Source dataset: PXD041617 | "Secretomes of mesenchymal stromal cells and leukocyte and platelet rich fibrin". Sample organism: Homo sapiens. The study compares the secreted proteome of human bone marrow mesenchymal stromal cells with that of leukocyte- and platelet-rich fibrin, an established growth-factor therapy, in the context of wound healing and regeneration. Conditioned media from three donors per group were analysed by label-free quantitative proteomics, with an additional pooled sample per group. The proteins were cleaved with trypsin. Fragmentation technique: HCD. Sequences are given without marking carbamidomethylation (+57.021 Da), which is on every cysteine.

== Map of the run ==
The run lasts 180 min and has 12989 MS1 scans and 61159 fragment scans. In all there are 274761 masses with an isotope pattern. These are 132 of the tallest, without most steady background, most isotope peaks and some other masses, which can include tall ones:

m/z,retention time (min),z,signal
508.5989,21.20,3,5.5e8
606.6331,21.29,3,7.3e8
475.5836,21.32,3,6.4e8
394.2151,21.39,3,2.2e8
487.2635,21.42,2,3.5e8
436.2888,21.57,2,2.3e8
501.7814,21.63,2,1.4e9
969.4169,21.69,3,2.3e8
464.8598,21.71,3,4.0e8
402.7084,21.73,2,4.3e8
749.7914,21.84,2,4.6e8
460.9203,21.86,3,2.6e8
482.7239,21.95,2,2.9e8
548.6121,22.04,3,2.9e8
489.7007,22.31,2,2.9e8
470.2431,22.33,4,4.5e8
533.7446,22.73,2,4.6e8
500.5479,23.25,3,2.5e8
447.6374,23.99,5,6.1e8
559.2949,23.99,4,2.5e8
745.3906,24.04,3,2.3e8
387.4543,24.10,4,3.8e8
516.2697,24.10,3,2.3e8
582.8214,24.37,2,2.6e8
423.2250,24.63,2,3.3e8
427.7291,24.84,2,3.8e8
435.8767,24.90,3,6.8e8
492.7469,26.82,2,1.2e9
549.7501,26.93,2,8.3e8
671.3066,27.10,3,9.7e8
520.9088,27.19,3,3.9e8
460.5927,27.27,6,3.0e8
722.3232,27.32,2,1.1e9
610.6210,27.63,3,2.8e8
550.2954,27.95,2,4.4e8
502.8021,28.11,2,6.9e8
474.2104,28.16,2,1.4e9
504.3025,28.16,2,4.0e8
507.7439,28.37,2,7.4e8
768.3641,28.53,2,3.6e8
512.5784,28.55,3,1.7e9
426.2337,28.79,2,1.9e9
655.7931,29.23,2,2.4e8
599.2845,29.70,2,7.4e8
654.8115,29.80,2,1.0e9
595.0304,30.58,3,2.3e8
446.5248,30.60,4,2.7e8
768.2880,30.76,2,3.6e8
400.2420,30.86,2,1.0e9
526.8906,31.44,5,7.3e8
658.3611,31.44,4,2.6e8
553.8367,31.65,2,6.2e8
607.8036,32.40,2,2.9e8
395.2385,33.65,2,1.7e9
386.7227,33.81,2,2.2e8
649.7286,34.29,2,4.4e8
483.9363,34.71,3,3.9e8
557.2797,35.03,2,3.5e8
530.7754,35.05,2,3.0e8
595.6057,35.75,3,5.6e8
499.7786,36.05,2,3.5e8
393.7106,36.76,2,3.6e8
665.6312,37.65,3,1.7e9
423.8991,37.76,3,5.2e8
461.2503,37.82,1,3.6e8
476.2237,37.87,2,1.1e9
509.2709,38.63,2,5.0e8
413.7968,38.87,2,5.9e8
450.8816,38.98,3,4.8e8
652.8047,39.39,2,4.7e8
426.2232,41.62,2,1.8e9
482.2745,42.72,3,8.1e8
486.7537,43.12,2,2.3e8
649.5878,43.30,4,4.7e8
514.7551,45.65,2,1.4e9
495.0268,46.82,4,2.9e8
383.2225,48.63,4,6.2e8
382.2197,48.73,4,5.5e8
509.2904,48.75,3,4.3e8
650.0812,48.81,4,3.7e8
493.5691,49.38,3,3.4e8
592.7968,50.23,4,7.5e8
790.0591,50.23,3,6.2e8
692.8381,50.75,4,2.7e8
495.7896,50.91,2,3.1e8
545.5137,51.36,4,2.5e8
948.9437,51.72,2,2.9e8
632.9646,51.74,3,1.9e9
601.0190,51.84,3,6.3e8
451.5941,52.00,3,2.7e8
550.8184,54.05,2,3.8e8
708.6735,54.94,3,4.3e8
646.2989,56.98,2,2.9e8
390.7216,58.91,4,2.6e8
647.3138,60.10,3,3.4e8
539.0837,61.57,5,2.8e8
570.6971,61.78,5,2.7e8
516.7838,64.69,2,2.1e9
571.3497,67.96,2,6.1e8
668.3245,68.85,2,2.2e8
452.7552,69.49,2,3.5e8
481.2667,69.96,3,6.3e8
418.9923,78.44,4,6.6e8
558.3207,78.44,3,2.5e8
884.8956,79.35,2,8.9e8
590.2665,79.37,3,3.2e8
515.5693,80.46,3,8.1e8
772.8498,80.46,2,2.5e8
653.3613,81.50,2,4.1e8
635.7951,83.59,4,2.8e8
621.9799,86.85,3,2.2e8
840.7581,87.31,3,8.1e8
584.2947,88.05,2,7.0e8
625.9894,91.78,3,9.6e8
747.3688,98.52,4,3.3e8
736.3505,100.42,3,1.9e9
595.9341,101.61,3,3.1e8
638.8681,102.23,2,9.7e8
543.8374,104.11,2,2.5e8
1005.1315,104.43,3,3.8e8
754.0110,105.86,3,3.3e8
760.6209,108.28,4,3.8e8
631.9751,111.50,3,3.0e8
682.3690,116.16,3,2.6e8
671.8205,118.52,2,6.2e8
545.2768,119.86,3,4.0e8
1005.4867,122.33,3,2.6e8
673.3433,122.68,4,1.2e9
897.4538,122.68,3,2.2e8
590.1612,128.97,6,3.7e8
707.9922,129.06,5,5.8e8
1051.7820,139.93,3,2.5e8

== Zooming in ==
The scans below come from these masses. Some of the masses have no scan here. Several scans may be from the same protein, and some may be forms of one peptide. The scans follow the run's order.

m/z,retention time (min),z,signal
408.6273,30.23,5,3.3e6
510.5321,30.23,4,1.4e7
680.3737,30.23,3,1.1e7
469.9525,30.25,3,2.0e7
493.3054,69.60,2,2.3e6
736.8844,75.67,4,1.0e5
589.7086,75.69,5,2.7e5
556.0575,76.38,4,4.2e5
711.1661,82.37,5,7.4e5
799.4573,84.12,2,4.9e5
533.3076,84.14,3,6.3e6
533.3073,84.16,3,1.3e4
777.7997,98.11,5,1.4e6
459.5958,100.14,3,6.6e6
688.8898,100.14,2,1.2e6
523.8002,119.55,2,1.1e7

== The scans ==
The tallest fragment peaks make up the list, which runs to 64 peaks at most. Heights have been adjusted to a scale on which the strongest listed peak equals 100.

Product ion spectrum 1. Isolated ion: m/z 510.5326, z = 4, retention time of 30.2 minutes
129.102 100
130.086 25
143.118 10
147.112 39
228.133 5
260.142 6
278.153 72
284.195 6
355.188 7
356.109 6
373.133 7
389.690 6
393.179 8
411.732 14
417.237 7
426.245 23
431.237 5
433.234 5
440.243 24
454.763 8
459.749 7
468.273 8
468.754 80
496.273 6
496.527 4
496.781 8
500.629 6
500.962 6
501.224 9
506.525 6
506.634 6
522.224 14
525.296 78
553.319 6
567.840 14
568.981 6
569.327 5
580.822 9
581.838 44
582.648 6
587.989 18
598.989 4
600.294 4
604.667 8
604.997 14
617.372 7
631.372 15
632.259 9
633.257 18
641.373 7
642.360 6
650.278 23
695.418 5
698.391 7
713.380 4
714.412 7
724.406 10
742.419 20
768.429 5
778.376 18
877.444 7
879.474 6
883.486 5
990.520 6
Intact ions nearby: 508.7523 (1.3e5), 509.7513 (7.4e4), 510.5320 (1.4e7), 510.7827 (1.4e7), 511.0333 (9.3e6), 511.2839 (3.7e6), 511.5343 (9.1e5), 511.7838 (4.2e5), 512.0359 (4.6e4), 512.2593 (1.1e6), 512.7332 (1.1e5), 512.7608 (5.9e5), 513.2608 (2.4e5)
Peptide matches:
1) GGIVRTGTHGLLVKQEDMK: secure
Source protein: Alpha-2-macroglobulin (A2M, P01023)
Fragment assignments:
129.102 100 y1-H2O
130.086 25 y1-NH3
143.118 10 none
147.112 39 y1
228.133 5 b3
260.142 6 y2-H2O
278.153 72 y2
284.195 6 int GLL
355.188 7 none
356.109 6 none
373.133 7 int QED
389.690 6 y6 2+
393.179 8 y3
411.732 14 none
417.237 7 none
426.245 23 none
431.237 5 b9-H2O 2+
433.234 5 y11 3+
440.243 24 b9 2+
454.763 8 none
459.749 7 b10-H2O 2+
468.273 8 none
468.754 80 b10 2+
496.273 6 y18 4+
496.527 4 y18 4+ iso1
496.781 8 y18 4+ iso2
500.629 6 none
500.962 6 none
501.224 9 none
506.525 6 none
506.634 6 b15 3+
522.224 14 y4
525.296 78 b11 2+
553.319 6 none
567.840 14 none
568.981 6 none
569.327 5 none
580.822 9 y10 2+
581.838 44 b12 2+
582.648 6 none
587.989 18 b17 3+
598.989 4 none
600.294 4 none
604.667 8 y16 3+
604.997 14 y16 3+ iso1
617.372 7 none
631.372 15 b13 2+
632.259 9 none
633.257 18 y5-NH3
641.373 7 b7
642.360 6 y17 3+
650.278 23 y5
695.418 5 b14 2+
698.391 7 none
713.380 4 none
714.412 7 none
724.406 10 b8-H2O
742.419 20 b8
768.429 5 none
778.376 18 y6
877.444 7 y7
879.474 6 b9
883.486 5 none
990.520 6 y8

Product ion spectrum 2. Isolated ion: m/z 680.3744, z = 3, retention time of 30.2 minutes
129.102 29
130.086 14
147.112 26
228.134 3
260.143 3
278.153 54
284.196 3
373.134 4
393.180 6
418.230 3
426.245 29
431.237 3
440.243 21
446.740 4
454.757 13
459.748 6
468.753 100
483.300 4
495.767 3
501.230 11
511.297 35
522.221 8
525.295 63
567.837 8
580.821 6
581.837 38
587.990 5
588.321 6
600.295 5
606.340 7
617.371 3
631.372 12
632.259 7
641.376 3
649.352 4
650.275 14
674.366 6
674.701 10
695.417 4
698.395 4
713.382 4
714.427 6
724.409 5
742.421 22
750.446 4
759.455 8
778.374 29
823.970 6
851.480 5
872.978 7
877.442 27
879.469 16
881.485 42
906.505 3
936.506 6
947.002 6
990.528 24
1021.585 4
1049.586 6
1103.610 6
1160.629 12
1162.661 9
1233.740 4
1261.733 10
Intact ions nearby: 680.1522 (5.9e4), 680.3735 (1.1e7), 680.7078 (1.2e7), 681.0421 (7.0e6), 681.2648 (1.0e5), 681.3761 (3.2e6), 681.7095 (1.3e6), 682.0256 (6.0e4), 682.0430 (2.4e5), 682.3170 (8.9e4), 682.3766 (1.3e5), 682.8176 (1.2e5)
The same neutral mass as scan 1, at another charge and at about the same time. Recurring here: that scan's y2, y3, y4, y5, y6, y7, y8 and y10 2+.
Peptide matches:
1) GGIVRTGTHGLLVKQEDMK: secure
Source protein: Alpha-2-macroglobulin (A2M, P01023)
Fragment assignments:
129.102 29 y1-H2O
130.086 14 y1-NH3
147.112 26 y1
228.134 3 b3
260.143 3 y2-H2O
278.153 54 y2
284.196 3 int GLL
373.134 4 int QED
393.180 6 y3
418.230 3 none
426.245 29 none
431.237 3 b9-H2O 2+
440.243 21 b9 2+
446.740 4 none
454.757 13 none
459.748 6 b10-H2O 2+
468.753 100 b10 2+
483.300 4 b5
495.767 3 y8 2+
501.230 11 int KQED
511.297 35 none
522.221 8 y4
525.295 63 b11 2+
567.837 8 none
580.821 6 y10 2+
581.837 38 b12 2+
587.990 5 none
588.321 6 none
600.295 5 none
606.340 7 none
617.371 3 none
631.372 12 b13 2+
632.259 7 none
641.376 3 b7
649.352 4 y11 2+
650.275 14 y5
674.366 6 parent-H2O 3+
674.701 10 parent-NH3 3+
695.417 4 b14 2+
698.395 4 none
713.382 4 none
714.427 6 a8
724.409 5 b8-H2O
742.421 22 b8
750.446 4 b15-H2O 2+
759.455 8 b15 2+
778.374 29 y6
823.970 6 b16 2+
851.480 5 a9
872.978 7 b17-NH3 2+
877.442 27 y7
879.469 16 b9
881.485 42 b17 2+
906.505 3 y16 2+
936.506 6 b10
947.002 6 b18 2+
990.528 24 y8
1021.585 4 a11
1049.586 6 b11
1103.610 6 y9
1160.629 12 y10
1162.661 9 b12
1233.740 4 a13
1261.733 10 b13

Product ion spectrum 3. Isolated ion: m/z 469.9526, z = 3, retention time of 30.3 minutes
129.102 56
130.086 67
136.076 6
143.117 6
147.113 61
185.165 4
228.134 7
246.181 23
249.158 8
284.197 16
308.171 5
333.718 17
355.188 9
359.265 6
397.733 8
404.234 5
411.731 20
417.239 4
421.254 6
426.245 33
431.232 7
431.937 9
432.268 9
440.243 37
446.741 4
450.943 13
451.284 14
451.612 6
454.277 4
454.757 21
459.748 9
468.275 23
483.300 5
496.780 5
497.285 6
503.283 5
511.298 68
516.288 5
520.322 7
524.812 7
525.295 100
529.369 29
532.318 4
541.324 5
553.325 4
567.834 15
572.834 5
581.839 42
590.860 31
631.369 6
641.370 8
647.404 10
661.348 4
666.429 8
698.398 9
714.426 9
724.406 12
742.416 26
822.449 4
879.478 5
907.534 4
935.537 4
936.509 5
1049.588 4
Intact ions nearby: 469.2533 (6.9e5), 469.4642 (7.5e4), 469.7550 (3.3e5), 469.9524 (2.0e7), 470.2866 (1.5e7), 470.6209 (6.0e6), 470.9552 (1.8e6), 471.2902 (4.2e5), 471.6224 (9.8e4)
Compared with scan 1, the neutral mass is about 631.27 Da lighter. Shared peaks include that scan's b7, b8, b9, b9 2+, b11 2+, b12 2+, b13 2+ and y1. Shifted by that mass, divided by the ion's charge: scan 1's y7 to 246.181 (y2 here), y8 to 359.265 (y3 here), y17 3+ to 431.937 (y12 3+ here).
Peptide matches:
1) GGIVRTGTHGLLVK: secure
Source protein: Alpha-2-macroglobulin (A2M, P01023)
Fragment assignments:
129.102 56 y1-H2O
130.086 67 y1-NH3
136.076 6 none
143.117 6 none
147.113 61 y1
185.165 4 none
228.134 7 b3
246.181 23 y2
249.158 8 none
284.197 16 int GLL
308.171 5 int HGL
333.718 17 y6 2+
355.188 9 none
359.265 6 y3
397.733 8 none
404.234 5 y8-NH3 2+
411.731 20 none
417.239 4 none
421.254 6 int HGLL
426.245 33 none
431.232 7 none
431.937 9 y12 3+
432.268 9 y12 3+ iso1
440.243 37 b9 2+
446.741 4 none
450.943 13 y13 3+
451.284 14 none
451.612 6 none
454.277 4 none
454.757 21 y9-NH3 2+
459.748 9 b10-H2O 2+
468.275 23 none
483.300 5 b5
496.780 5 none
497.285 6 none
503.283 5 none
511.298 68 none
516.288 5 b11-H2O 2+
520.322 7 none
524.812 7 none
525.295 100 b11 2+
529.369 29 y5
532.318 4 y10-H2O 2+
541.324 5 y10 2+
553.325 4 none
567.834 15 none
572.834 5 b12-H2O 2+
581.839 42 b12 2+
590.860 31 y11 2+
631.369 6 b13 2+
641.370 8 b7
647.404 10 y12 2+
661.348 4 none
666.429 8 y6
698.398 9 none
714.426 9 a8
724.406 12 b8-H2O
742.416 26 b8
822.449 4 none
879.478 5 b9
907.534 4 y9-H2O
935.537 4 none
936.509 5 b10
1049.588 4 b11

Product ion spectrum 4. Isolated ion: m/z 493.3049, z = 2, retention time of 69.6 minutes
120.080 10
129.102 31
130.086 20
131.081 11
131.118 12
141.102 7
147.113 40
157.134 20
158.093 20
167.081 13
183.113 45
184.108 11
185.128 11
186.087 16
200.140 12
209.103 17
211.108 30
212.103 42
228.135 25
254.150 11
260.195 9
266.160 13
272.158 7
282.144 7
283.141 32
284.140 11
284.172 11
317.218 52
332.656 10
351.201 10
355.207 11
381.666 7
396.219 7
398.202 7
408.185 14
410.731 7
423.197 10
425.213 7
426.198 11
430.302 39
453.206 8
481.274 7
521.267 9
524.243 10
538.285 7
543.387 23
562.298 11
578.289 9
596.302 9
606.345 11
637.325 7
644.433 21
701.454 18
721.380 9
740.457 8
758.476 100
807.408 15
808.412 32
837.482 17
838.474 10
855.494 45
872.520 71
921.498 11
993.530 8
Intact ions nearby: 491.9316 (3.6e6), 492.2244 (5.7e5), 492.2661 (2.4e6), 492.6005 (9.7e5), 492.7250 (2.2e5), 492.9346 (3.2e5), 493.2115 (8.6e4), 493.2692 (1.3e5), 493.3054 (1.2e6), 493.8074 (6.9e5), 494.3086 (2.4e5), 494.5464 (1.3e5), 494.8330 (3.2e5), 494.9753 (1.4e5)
Peptide matches:
1) LNGGTLLGLK: secure
Source protein: Alpha-2-macroglobulin (A2M, P01023)
Fragment assignments:
120.080 10 none
129.102 31 y1-H2O
130.086 20 y1-NH3
131.081 11 none
131.118 12 none
141.102 7 none
147.113 40 y1
157.134 20 none
158.093 20 none
167.081 13 none
183.113 45 none
184.108 11 none
185.128 11 none
186.087 16 none
200.140 12 a2
209.103 17 none
211.108 30 b2-NH3
212.103 42 none
228.135 25 b2
254.150 11 int GTL-H2O
260.195 9 y2
266.160 13 none
272.158 7 int GTL
282.144 7 none
283.141 32 none
284.140 11 none
284.172 11 none
317.218 52 y3
332.656 10 none
351.201 10 none
355.207 11 none
381.666 7 none
396.219 7 none
398.202 7 none
408.185 14 none
410.731 7 none
423.197 10 none
425.213 7 b5-H2O
426.198 11 b5-NH3
430.302 39 y4
453.206 8 none
481.274 7 none
521.267 9 none
524.243 10 none
538.285 7 none
543.387 23 y5
562.298 11 none
578.289 9 none
596.302 9 none
606.345 11 none
637.325 7 none
644.433 21 y6
701.454 18 y7
721.380 9 none
740.457 8 none
758.476 100 y8
807.408 15 none
808.412 32 none
837.482 17 none
838.474 10 none
855.494 45 y9-NH3
872.520 71 y9
921.498 11 none
993.530 8 none

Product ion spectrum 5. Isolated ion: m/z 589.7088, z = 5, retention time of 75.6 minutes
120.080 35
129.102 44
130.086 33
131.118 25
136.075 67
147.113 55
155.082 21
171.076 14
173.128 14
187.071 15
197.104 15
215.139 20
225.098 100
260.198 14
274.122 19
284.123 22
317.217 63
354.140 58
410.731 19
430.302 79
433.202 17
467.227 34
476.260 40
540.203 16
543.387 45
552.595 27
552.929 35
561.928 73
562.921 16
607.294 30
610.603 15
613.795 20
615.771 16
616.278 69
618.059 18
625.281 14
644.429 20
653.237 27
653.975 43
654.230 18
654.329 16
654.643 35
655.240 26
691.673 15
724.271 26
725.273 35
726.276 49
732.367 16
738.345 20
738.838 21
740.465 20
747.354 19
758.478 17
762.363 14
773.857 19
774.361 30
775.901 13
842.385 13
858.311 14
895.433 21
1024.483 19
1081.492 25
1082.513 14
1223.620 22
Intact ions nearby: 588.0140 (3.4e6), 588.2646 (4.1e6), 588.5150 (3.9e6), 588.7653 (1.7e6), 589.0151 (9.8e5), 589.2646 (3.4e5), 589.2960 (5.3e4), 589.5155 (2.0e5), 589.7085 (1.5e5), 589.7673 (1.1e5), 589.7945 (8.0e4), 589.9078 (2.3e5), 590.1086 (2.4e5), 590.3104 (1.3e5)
Compared with scan 4, the neutral mass is about 1958.91 Da heavier. The peaks in common include scan 4's y1, y2, y3, y4, y5, y6 and y8.
Peptide matches:
1) SHELPCGHTQTVQAHYILNGGTLLGLK: secure
Source protein: Alpha-2-macroglobulin (A2M, P01023)
Fragment assignments:
120.080 35 none
129.102 44 y1-H2O
130.086 33 y1-NH3
131.118 25 none
136.075 67 imm(Y)
147.113 55 y1
155.082 21 none
171.076 14 none
173.128 14 none
187.071 15 none
197.104 15 a2
215.139 20 int TL
225.098 100 b2
260.198 14 y2
274.122 19 none
284.123 22 none
317.217 63 y3
354.140 58 b3
410.731 19 none
430.302 79 y4
433.202 17 none
467.227 34 b4
476.260 40 none
540.203 16 none
543.387 45 y5
552.595 27 none
552.929 35 none
561.928 73 b15 3+
562.921 16 none
607.294 30 none
610.603 15 none
613.795 20 none
615.771 16 b11-H2O 2+
616.278 69 b16 3+
618.059 18 none
625.281 14 none
644.429 20 y6
653.237 27 none
653.975 43 b17 3+
654.230 18 none
654.329 16 none
654.643 35 none
655.240 26 none
691.673 15 b18 3+
724.271 26 none
725.273 35 none
726.276 49 none
732.367 16 none
738.345 20 b13 2+
738.838 21 none
740.465 20 y8-H2O
747.354 19 none
758.478 17 y8
762.363 14 none
773.857 19 b14 2+
774.361 30 b14 2+ iso1
775.901 13 none
842.385 13 b15 2+
858.311 14 none
895.433 21 none
1024.483 19 none
1081.492 25 none
1082.513 14 none
1223.620 22 none

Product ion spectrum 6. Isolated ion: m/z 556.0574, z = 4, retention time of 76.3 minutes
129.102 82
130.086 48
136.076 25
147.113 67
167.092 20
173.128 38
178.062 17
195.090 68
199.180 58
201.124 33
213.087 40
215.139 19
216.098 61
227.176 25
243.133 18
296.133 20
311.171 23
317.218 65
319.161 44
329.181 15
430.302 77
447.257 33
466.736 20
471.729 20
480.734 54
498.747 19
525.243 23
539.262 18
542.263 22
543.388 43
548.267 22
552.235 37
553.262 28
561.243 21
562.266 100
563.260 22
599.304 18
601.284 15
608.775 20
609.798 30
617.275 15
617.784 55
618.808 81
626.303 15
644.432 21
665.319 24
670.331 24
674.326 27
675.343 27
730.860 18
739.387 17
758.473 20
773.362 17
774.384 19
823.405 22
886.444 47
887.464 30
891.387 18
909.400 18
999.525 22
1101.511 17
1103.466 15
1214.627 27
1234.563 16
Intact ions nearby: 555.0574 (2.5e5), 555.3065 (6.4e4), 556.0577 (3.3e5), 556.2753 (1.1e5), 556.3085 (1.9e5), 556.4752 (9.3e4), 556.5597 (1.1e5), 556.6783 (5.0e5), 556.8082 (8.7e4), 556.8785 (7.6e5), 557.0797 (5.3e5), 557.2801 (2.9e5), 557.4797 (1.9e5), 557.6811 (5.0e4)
Relative to scan 5, this peptide measures about 723.31 Da lighter. Shared peaks include that scan's y1, y3, y4, y5, y6 and y8. Moved by the same mass, divided by the ion's charge: that scan's b15 2+ to 480.734 (b9 2+ here).
Peptide matches:
1) GHTQTVQAHYILNGGTLLGLK: secure
Source protein: Alpha-2-macroglobulin (A2M, P01023)
Fragment assignments:
129.102 82 y1-H2O
130.086 48 y1-NH3
136.076 25 imm(Y)
147.113 67 y1
167.092 20 a2
173.128 38 int TV-CO
178.062 17 none
195.090 68 b2
199.180 58 int IL-CO
201.124 33 int TV
213.087 40 none
215.139 19 int TL
216.098 61 int GGT
227.176 25 int IL
243.133 18 none
296.133 20 b3
311.171 23 int QTV-H2O
317.218 65 y3
319.161 44 none
329.181 15 int QTV
430.302 77 y4
447.257 33 none
466.736 20 none
471.729 20 b9-H2O 2+
480.734 54 b9 2+
498.747 19 none
525.243 23 b5
539.262 18 none
542.263 22 none
543.388 43 y5
548.267 22 none
552.235 37 none
553.262 28 b10-H2O 2+
561.243 21 none
562.266 100 b10 2+
563.260 22 none
599.304 18 none
601.284 15 none
608.775 20 none
609.798 30 b11-H2O 2+
617.275 15 none
617.784 55 none
618.808 81 b11 2+
626.303 15 none
644.432 21 y6
665.319 24 none
670.331 24 none
674.326 27 none
675.343 27 b12 2+
730.860 18 none
739.387 17 none
758.473 20 y8
773.362 17 none
774.384 19 none
823.405 22 b8
886.444 47 none
887.464 30 none
891.387 18 none
909.400 18 none
999.525 22 none
1101.511 17 none
1103.466 15 none
1214.627 27 none
1234.563 16 none

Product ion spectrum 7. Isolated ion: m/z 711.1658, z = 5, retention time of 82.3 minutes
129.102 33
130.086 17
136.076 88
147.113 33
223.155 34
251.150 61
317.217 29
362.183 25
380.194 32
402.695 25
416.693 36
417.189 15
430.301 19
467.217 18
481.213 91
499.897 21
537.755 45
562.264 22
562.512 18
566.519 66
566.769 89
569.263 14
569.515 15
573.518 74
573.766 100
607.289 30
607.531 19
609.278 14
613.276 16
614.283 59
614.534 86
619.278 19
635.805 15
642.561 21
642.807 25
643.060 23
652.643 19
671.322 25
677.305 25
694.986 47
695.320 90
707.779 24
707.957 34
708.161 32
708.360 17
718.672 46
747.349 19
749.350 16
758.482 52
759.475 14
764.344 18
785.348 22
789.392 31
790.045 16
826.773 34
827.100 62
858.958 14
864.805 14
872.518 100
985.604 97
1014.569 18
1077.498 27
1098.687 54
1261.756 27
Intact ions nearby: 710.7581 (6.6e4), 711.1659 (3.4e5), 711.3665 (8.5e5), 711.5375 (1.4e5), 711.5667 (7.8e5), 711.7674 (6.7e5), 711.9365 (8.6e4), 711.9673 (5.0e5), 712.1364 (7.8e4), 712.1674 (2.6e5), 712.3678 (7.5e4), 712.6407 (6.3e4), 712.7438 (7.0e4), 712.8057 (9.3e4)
Against scan 5, the neutral mass is about 607.28 Da heavier. Shared peaks include scan 5's y1, y3, y4 and y8. Moved by the same mass, divided by the ion's charge: that scan's b14 2+ to 1077.498 (b19 2+ here), b15 3+ to 764.344 (b20 3+ here).
Peptide matches:
1) HLEPMSHELPCGHTQTVQAHYILNGGTLLGLK: secure
Source protein: Alpha-2-macroglobulin (A2M, P01023)
Fragment assignments:
129.102 33 y1-H2O
130.086 17 y1-NH3
136.076 88 imm(Y)
147.113 33 y1
223.155 34 a2
251.150 61 b2
317.217 29 y3
362.183 25 b3-H2O
380.194 32 b3
402.695 25 none
416.693 36 b7 2+
417.189 15 none
430.301 19 y4
467.217 18 none
481.213 91 b8 2+
499.897 21 none
537.755 45 b9 2+
562.264 22 none
562.512 18 none
566.519 66 none
566.769 89 none
569.263 14 none
569.515 15 none
573.518 74 none
573.766 100 none
607.289 30 none
607.531 19 none
609.278 14 none
613.276 16 none
614.283 59 none
614.534 86 none
619.278 19 b16 3+
635.805 15 none
642.561 21 none
642.807 25 none
643.060 23 none
652.643 19 none
671.322 25 none
677.305 25 b6-H2O
694.986 47 b18 3+
695.320 90 b6
707.779 24 none
707.957 34 none
708.161 32 none
708.360 17 none
718.672 46 b19 3+
747.349 19 none
749.350 16 none
758.482 52 y8
759.475 14 none
764.344 18 b20 3+
785.348 22 none
789.392 31 none
790.045 16 none
826.773 34 y23 3+
827.100 62 y23 3+ iso1
858.958 14 none
864.805 14 none
872.518 100 y9
985.604 97 y10
1014.569 18 none
1077.498 27 b19 2+
1098.687 54 y11
1261.756 27 y12

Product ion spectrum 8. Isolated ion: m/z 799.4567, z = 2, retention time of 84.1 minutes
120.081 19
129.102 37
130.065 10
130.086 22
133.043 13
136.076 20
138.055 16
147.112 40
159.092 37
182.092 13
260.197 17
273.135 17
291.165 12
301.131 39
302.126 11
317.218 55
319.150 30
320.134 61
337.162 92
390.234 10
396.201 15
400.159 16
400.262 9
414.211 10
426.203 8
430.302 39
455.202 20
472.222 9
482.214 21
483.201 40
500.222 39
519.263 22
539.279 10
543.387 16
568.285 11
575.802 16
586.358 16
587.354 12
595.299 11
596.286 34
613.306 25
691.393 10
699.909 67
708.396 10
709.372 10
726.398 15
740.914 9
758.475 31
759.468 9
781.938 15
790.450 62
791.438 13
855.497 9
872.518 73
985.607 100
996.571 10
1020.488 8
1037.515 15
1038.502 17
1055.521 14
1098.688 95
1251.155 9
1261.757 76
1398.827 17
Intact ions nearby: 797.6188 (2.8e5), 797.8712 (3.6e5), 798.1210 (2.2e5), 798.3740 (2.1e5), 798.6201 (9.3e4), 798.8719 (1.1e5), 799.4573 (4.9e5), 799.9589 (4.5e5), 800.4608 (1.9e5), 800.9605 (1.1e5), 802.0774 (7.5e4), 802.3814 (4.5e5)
Against scan 4, this peptide measures about 612.30 Da heavier. Recurring here: that scan's y1, y2, y3, y4, y5, y8 and y9.
Peptide matches:
1) QAHYILNGGTLLGLK: secure
Source protein: Alpha-2-macroglobulin (A2M, P01023)
Fragment assignments:
120.081 19 none
129.102 37 y1-H2O
130.065 10 none
130.086 22 y1-NH3
133.043 13 none
136.076 20 imm(Y)
138.055 16 none
147.112 40 y1
159.092 37 none
182.092 13 b2-H2O
260.197 17 y2
273.135 17 int HY-CO
291.165 12 none
301.131 39 int HY
302.126 11 none
317.218 55 y3
319.150 30 b3-H2O
320.134 61 b3-NH3
337.162 92 b3
390.234 10 none
396.201 15 none
400.159 16 none
400.262 9 none
414.211 10 int HYI
426.203 8 none
430.302 39 y4
455.202 20 none
472.222 9 none
482.214 21 b4-H2O
483.201 40 b4-NH3
500.222 39 b4
519.263 22 b10-H2O 2+
539.279 10 none
543.387 16 y5
568.285 11 none
575.802 16 b11-H2O 2+
586.358 16 none
587.354 12 none
595.299 11 b5-H2O
596.286 34 b5-NH3
613.306 25 b5
691.393 10 y13-NH3 2+
699.909 67 y13 2+
708.396 10 none
709.372 10 b6-NH3
726.398 15 b6
740.914 9 none
758.475 31 y8
759.468 9 none
781.938 15 none
790.450 62 parent-H2O 2+
791.438 13 none
855.497 9 y9-NH3
872.518 73 y9
985.607 100 y10
996.571 10 none
1020.488 8 none
1037.515 15 b10-H2O
1038.502 17 b10-NH3
1055.521 14 b10
1098.688 95 y11
1251.155 9 none
1261.757 76 y12
1398.827 17 y13

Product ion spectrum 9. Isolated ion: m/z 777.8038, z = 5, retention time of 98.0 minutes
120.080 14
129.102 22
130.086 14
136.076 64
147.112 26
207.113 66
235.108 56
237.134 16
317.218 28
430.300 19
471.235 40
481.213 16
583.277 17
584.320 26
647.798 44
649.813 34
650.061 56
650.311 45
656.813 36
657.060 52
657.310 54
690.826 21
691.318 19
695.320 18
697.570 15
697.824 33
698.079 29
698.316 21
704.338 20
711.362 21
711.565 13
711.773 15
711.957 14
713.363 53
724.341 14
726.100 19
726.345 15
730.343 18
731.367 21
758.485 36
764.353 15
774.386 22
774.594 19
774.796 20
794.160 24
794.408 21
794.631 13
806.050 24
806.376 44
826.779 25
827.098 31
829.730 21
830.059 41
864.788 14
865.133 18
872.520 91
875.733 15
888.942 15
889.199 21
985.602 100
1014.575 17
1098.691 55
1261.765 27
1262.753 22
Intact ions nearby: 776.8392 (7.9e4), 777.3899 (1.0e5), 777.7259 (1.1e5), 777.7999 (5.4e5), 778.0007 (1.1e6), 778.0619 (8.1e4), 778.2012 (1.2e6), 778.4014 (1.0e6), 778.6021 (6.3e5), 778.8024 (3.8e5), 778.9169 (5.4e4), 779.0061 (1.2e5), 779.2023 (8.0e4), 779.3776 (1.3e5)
Relative to scan 7, the neutral mass is about 333.19 Da heavier. Recurring here: scan 7's y3, y4, y8, y9, y10, y11, y12 and y23 3+. Shifted by that mass, divided by the ion's charge: scan 7's b7 2+ to 583.277 (b10 2+ here), b8 2+ to 647.798 (b11 2+ here), b9 2+ to 704.338 (b12 2+ here), b16 3+ to 730.343 (b19 3+ here), b18 3+ to 806.050 (b21 3+ here).
Peptide matches:
1) SFVHLEPMSHELPCGHTQTVQAHYILNGGTLLGLK: probable
Source protein: Alpha-2-macroglobulin (A2M, P01023)
Fragment assignments:
120.080 14 imm(F)
129.102 22 y1-H2O
130.086 14 y1-NH3
136.076 64 imm(Y)
147.112 26 y1
207.113 66 a2
235.108 56 b2
237.134 16 int VH
317.218 28 y3
430.300 19 y4
471.235 40 b4
481.213 16 none
583.277 17 b10 2+
584.320 26 b5
647.798 44 b11 2+
649.813 34 none
650.061 56 none
650.311 45 none
656.813 36 none
657.060 52 none
657.310 54 none
690.826 21 none
691.318 19 none
695.320 18 int PMSHEL
697.570 15 none
697.824 33 none
698.079 29 none
698.316 21 none
704.338 20 b12 2+
711.362 21 none
711.565 13 none
711.773 15 none
711.957 14 none
713.363 53 b6
724.341 14 none
726.100 19 none
726.345 15 none
730.343 18 b19 3+
731.367 21 none
758.485 36 y8
764.353 15 none
774.386 22 parent-NH3 5+
774.594 19 parent-NH3 5+ iso1
774.796 20 parent-NH3 5+ iso2
794.160 24 none
794.408 21 y22 3+
794.631 13 none
806.050 24 b21 3+
806.376 44 none
826.779 25 y23 3+
827.098 31 none
829.730 21 b22 3+
830.059 41 b22 3+ iso1
864.788 14 none
865.133 18 none
872.520 91 y9
875.733 15 none
888.942 15 none
889.199 21 none
985.602 100 y10
1014.575 17 none
1098.691 55 y11
1261.765 27 y12
1262.753 22 none

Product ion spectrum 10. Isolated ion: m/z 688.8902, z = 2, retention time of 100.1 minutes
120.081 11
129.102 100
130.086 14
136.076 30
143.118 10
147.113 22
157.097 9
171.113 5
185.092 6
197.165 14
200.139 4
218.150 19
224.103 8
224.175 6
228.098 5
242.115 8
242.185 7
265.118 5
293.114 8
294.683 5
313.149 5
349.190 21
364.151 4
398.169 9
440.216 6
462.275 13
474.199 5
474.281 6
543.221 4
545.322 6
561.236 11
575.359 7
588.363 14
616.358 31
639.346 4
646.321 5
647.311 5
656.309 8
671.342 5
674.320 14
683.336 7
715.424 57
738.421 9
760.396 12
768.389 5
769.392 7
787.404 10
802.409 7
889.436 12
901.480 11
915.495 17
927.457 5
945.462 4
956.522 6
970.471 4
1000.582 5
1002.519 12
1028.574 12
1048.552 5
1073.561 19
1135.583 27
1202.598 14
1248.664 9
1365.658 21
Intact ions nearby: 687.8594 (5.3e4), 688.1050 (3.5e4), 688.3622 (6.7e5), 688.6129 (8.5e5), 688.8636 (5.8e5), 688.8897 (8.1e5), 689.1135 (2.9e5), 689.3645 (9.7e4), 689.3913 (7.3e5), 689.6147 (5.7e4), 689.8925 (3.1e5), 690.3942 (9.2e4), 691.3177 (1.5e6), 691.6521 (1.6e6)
Peptide matches:
1) KLSFYYLIMAK: secure
Source protein: Alpha-2-macroglobulin (A2M, P01023)
Fragment assignments:
120.081 11 imm(F)
129.102 100 y1-H2O
130.086 14 y1-NH3
136.076 30 imm(Y)
143.118 10 none
147.113 22 y1
157.097 9 none
171.113 5 none
185.092 6 none
197.165 14 none
200.139 4 y2-H2O
218.150 19 y2
224.103 8 none
224.175 6 b2-H2O
228.098 5 none
242.115 8 none
242.185 7 b2
265.118 5 none
293.114 8 none
294.683 5 none
313.149 5 none
349.190 21 y3
364.151 4 none
398.169 9 int SFY
440.216 6 int YYL
462.275 13 y4
474.199 5 int FYY
474.281 6 none
543.221 4 none
545.322 6 none
561.236 11 int SFYY
575.359 7 y5
588.363 14 none
616.358 31 none
639.346 4 b5
646.321 5 none
647.311 5 none
656.309 8 none
671.342 5 none
674.320 14 none
683.336 7 none
715.424 57 none
738.421 9 y6
760.396 12 none
768.389 5 none
769.392 7 none
787.404 10 none
802.409 7 b6
889.436 12 none
901.480 11 y7
915.495 17 b7
927.457 5 none
945.462 4 none
956.522 6 none
970.471 4 none
1000.582 5 a8
1002.519 12 none
1028.574 12 b8
1048.552 5 y8
1073.561 19 none
1135.583 27 y9
1202.598 14 none
1248.664 9 y10
1365.658 21 none
Likely co-fragmented peptide: GLFRAAVPSGASTGIYEALELRDNDK [z=4] - b2 171.113, b4 474.281, b5 545.322, b6 616.358, y5 647.311, b7 715.424, y6 760.396, y7 889.436, b10 956.522, y8 1002.519, y9 1073.561, y10 1202.598, y11 1365.658

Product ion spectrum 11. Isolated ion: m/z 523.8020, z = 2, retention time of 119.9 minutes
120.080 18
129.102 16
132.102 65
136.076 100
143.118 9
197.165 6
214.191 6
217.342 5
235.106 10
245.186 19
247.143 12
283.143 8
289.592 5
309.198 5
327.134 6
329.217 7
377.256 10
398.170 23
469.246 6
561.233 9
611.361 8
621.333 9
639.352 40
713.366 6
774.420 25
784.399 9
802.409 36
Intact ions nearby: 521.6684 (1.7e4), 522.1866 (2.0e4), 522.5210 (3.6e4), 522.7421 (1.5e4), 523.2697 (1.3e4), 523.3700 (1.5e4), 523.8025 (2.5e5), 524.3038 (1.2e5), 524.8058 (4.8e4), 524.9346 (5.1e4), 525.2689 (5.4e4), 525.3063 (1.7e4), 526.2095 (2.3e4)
Against scan 10, the neutral mass is about 330.18 Da lighter. Shared peaks include scan 10's b5 and b6. Moved by the same mass: that scan's y4 to 132.102 (y1 here), y5 to 245.186 (y2 here).
Peptide matches:
1) KLSFYYLI: secure
Source protein: Alpha-2-macroglobulin (A2M, P01023)
Fragment assignments:
120.080 18 imm(F)
129.102 16 none
132.102 65 y1
136.076 100 imm(Y)
143.118 9 none
197.165 6 none
214.191 6 a2
217.342 5 none
235.106 10 int SF
245.186 19 y2
247.143 12 none
283.143 8 none
289.592 5 none
309.198 5 none
327.134 6 int YY
329.217 7 b3
377.256 10 none
398.170 23 int SFY
469.246 6 none
561.233 9 int SFYY
611.361 8 none
621.333 9 b5-H2O
639.352 40 b5
713.366 6 none
774.420 25 a6
784.399 9 b6-H2O
802.409 36 b6

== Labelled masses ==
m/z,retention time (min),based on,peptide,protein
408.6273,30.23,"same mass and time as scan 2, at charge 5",GGIVRTGTHGLLVKQEDMK,A2M
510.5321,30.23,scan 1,GGIVRTGTHGLLVKQEDMK,A2M
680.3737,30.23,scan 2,GGIVRTGTHGLLVKQEDMK,A2M
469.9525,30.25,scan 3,GGIVRTGTHGLLVK,A2M
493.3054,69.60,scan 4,LNGGTLLGLK,A2M
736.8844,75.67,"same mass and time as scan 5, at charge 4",SHELPCGHTQTVQAHYILNGGTLLGLK,A2M
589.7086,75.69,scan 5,SHELPCGHTQTVQAHYILNGGTLLGLK,A2M
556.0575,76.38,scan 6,GHTQTVQAHYILNGGTLLGLK,A2M
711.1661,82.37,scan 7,HLEPMSHELPCGHTQTVQAHYILNGGTLLGLK,A2M
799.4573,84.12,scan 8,QAHYILNGGTLLGLK,A2M
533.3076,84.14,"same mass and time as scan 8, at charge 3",QAHYILNGGTLLGLK,A2M
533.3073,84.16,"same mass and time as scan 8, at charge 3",QAHYILNGGTLLGLK,A2M
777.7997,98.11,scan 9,SFVHLEPMSHELPCGHTQTVQAHYILNGGTLLGLK,A2M
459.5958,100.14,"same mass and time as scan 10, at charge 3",KLSFYYLIMAK,A2M
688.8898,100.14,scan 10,KLSFYYLIMAK,A2M
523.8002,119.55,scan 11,KLSFYYLI,A2M

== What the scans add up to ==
- Scans 1, 2, 3, 4, 5, 6, 7, 8, 9, 10 and 11: 10 peptides of Alpha-2-macroglobulin (A2M, P01023). These scans cover residues 457-521 of its 1474 residues.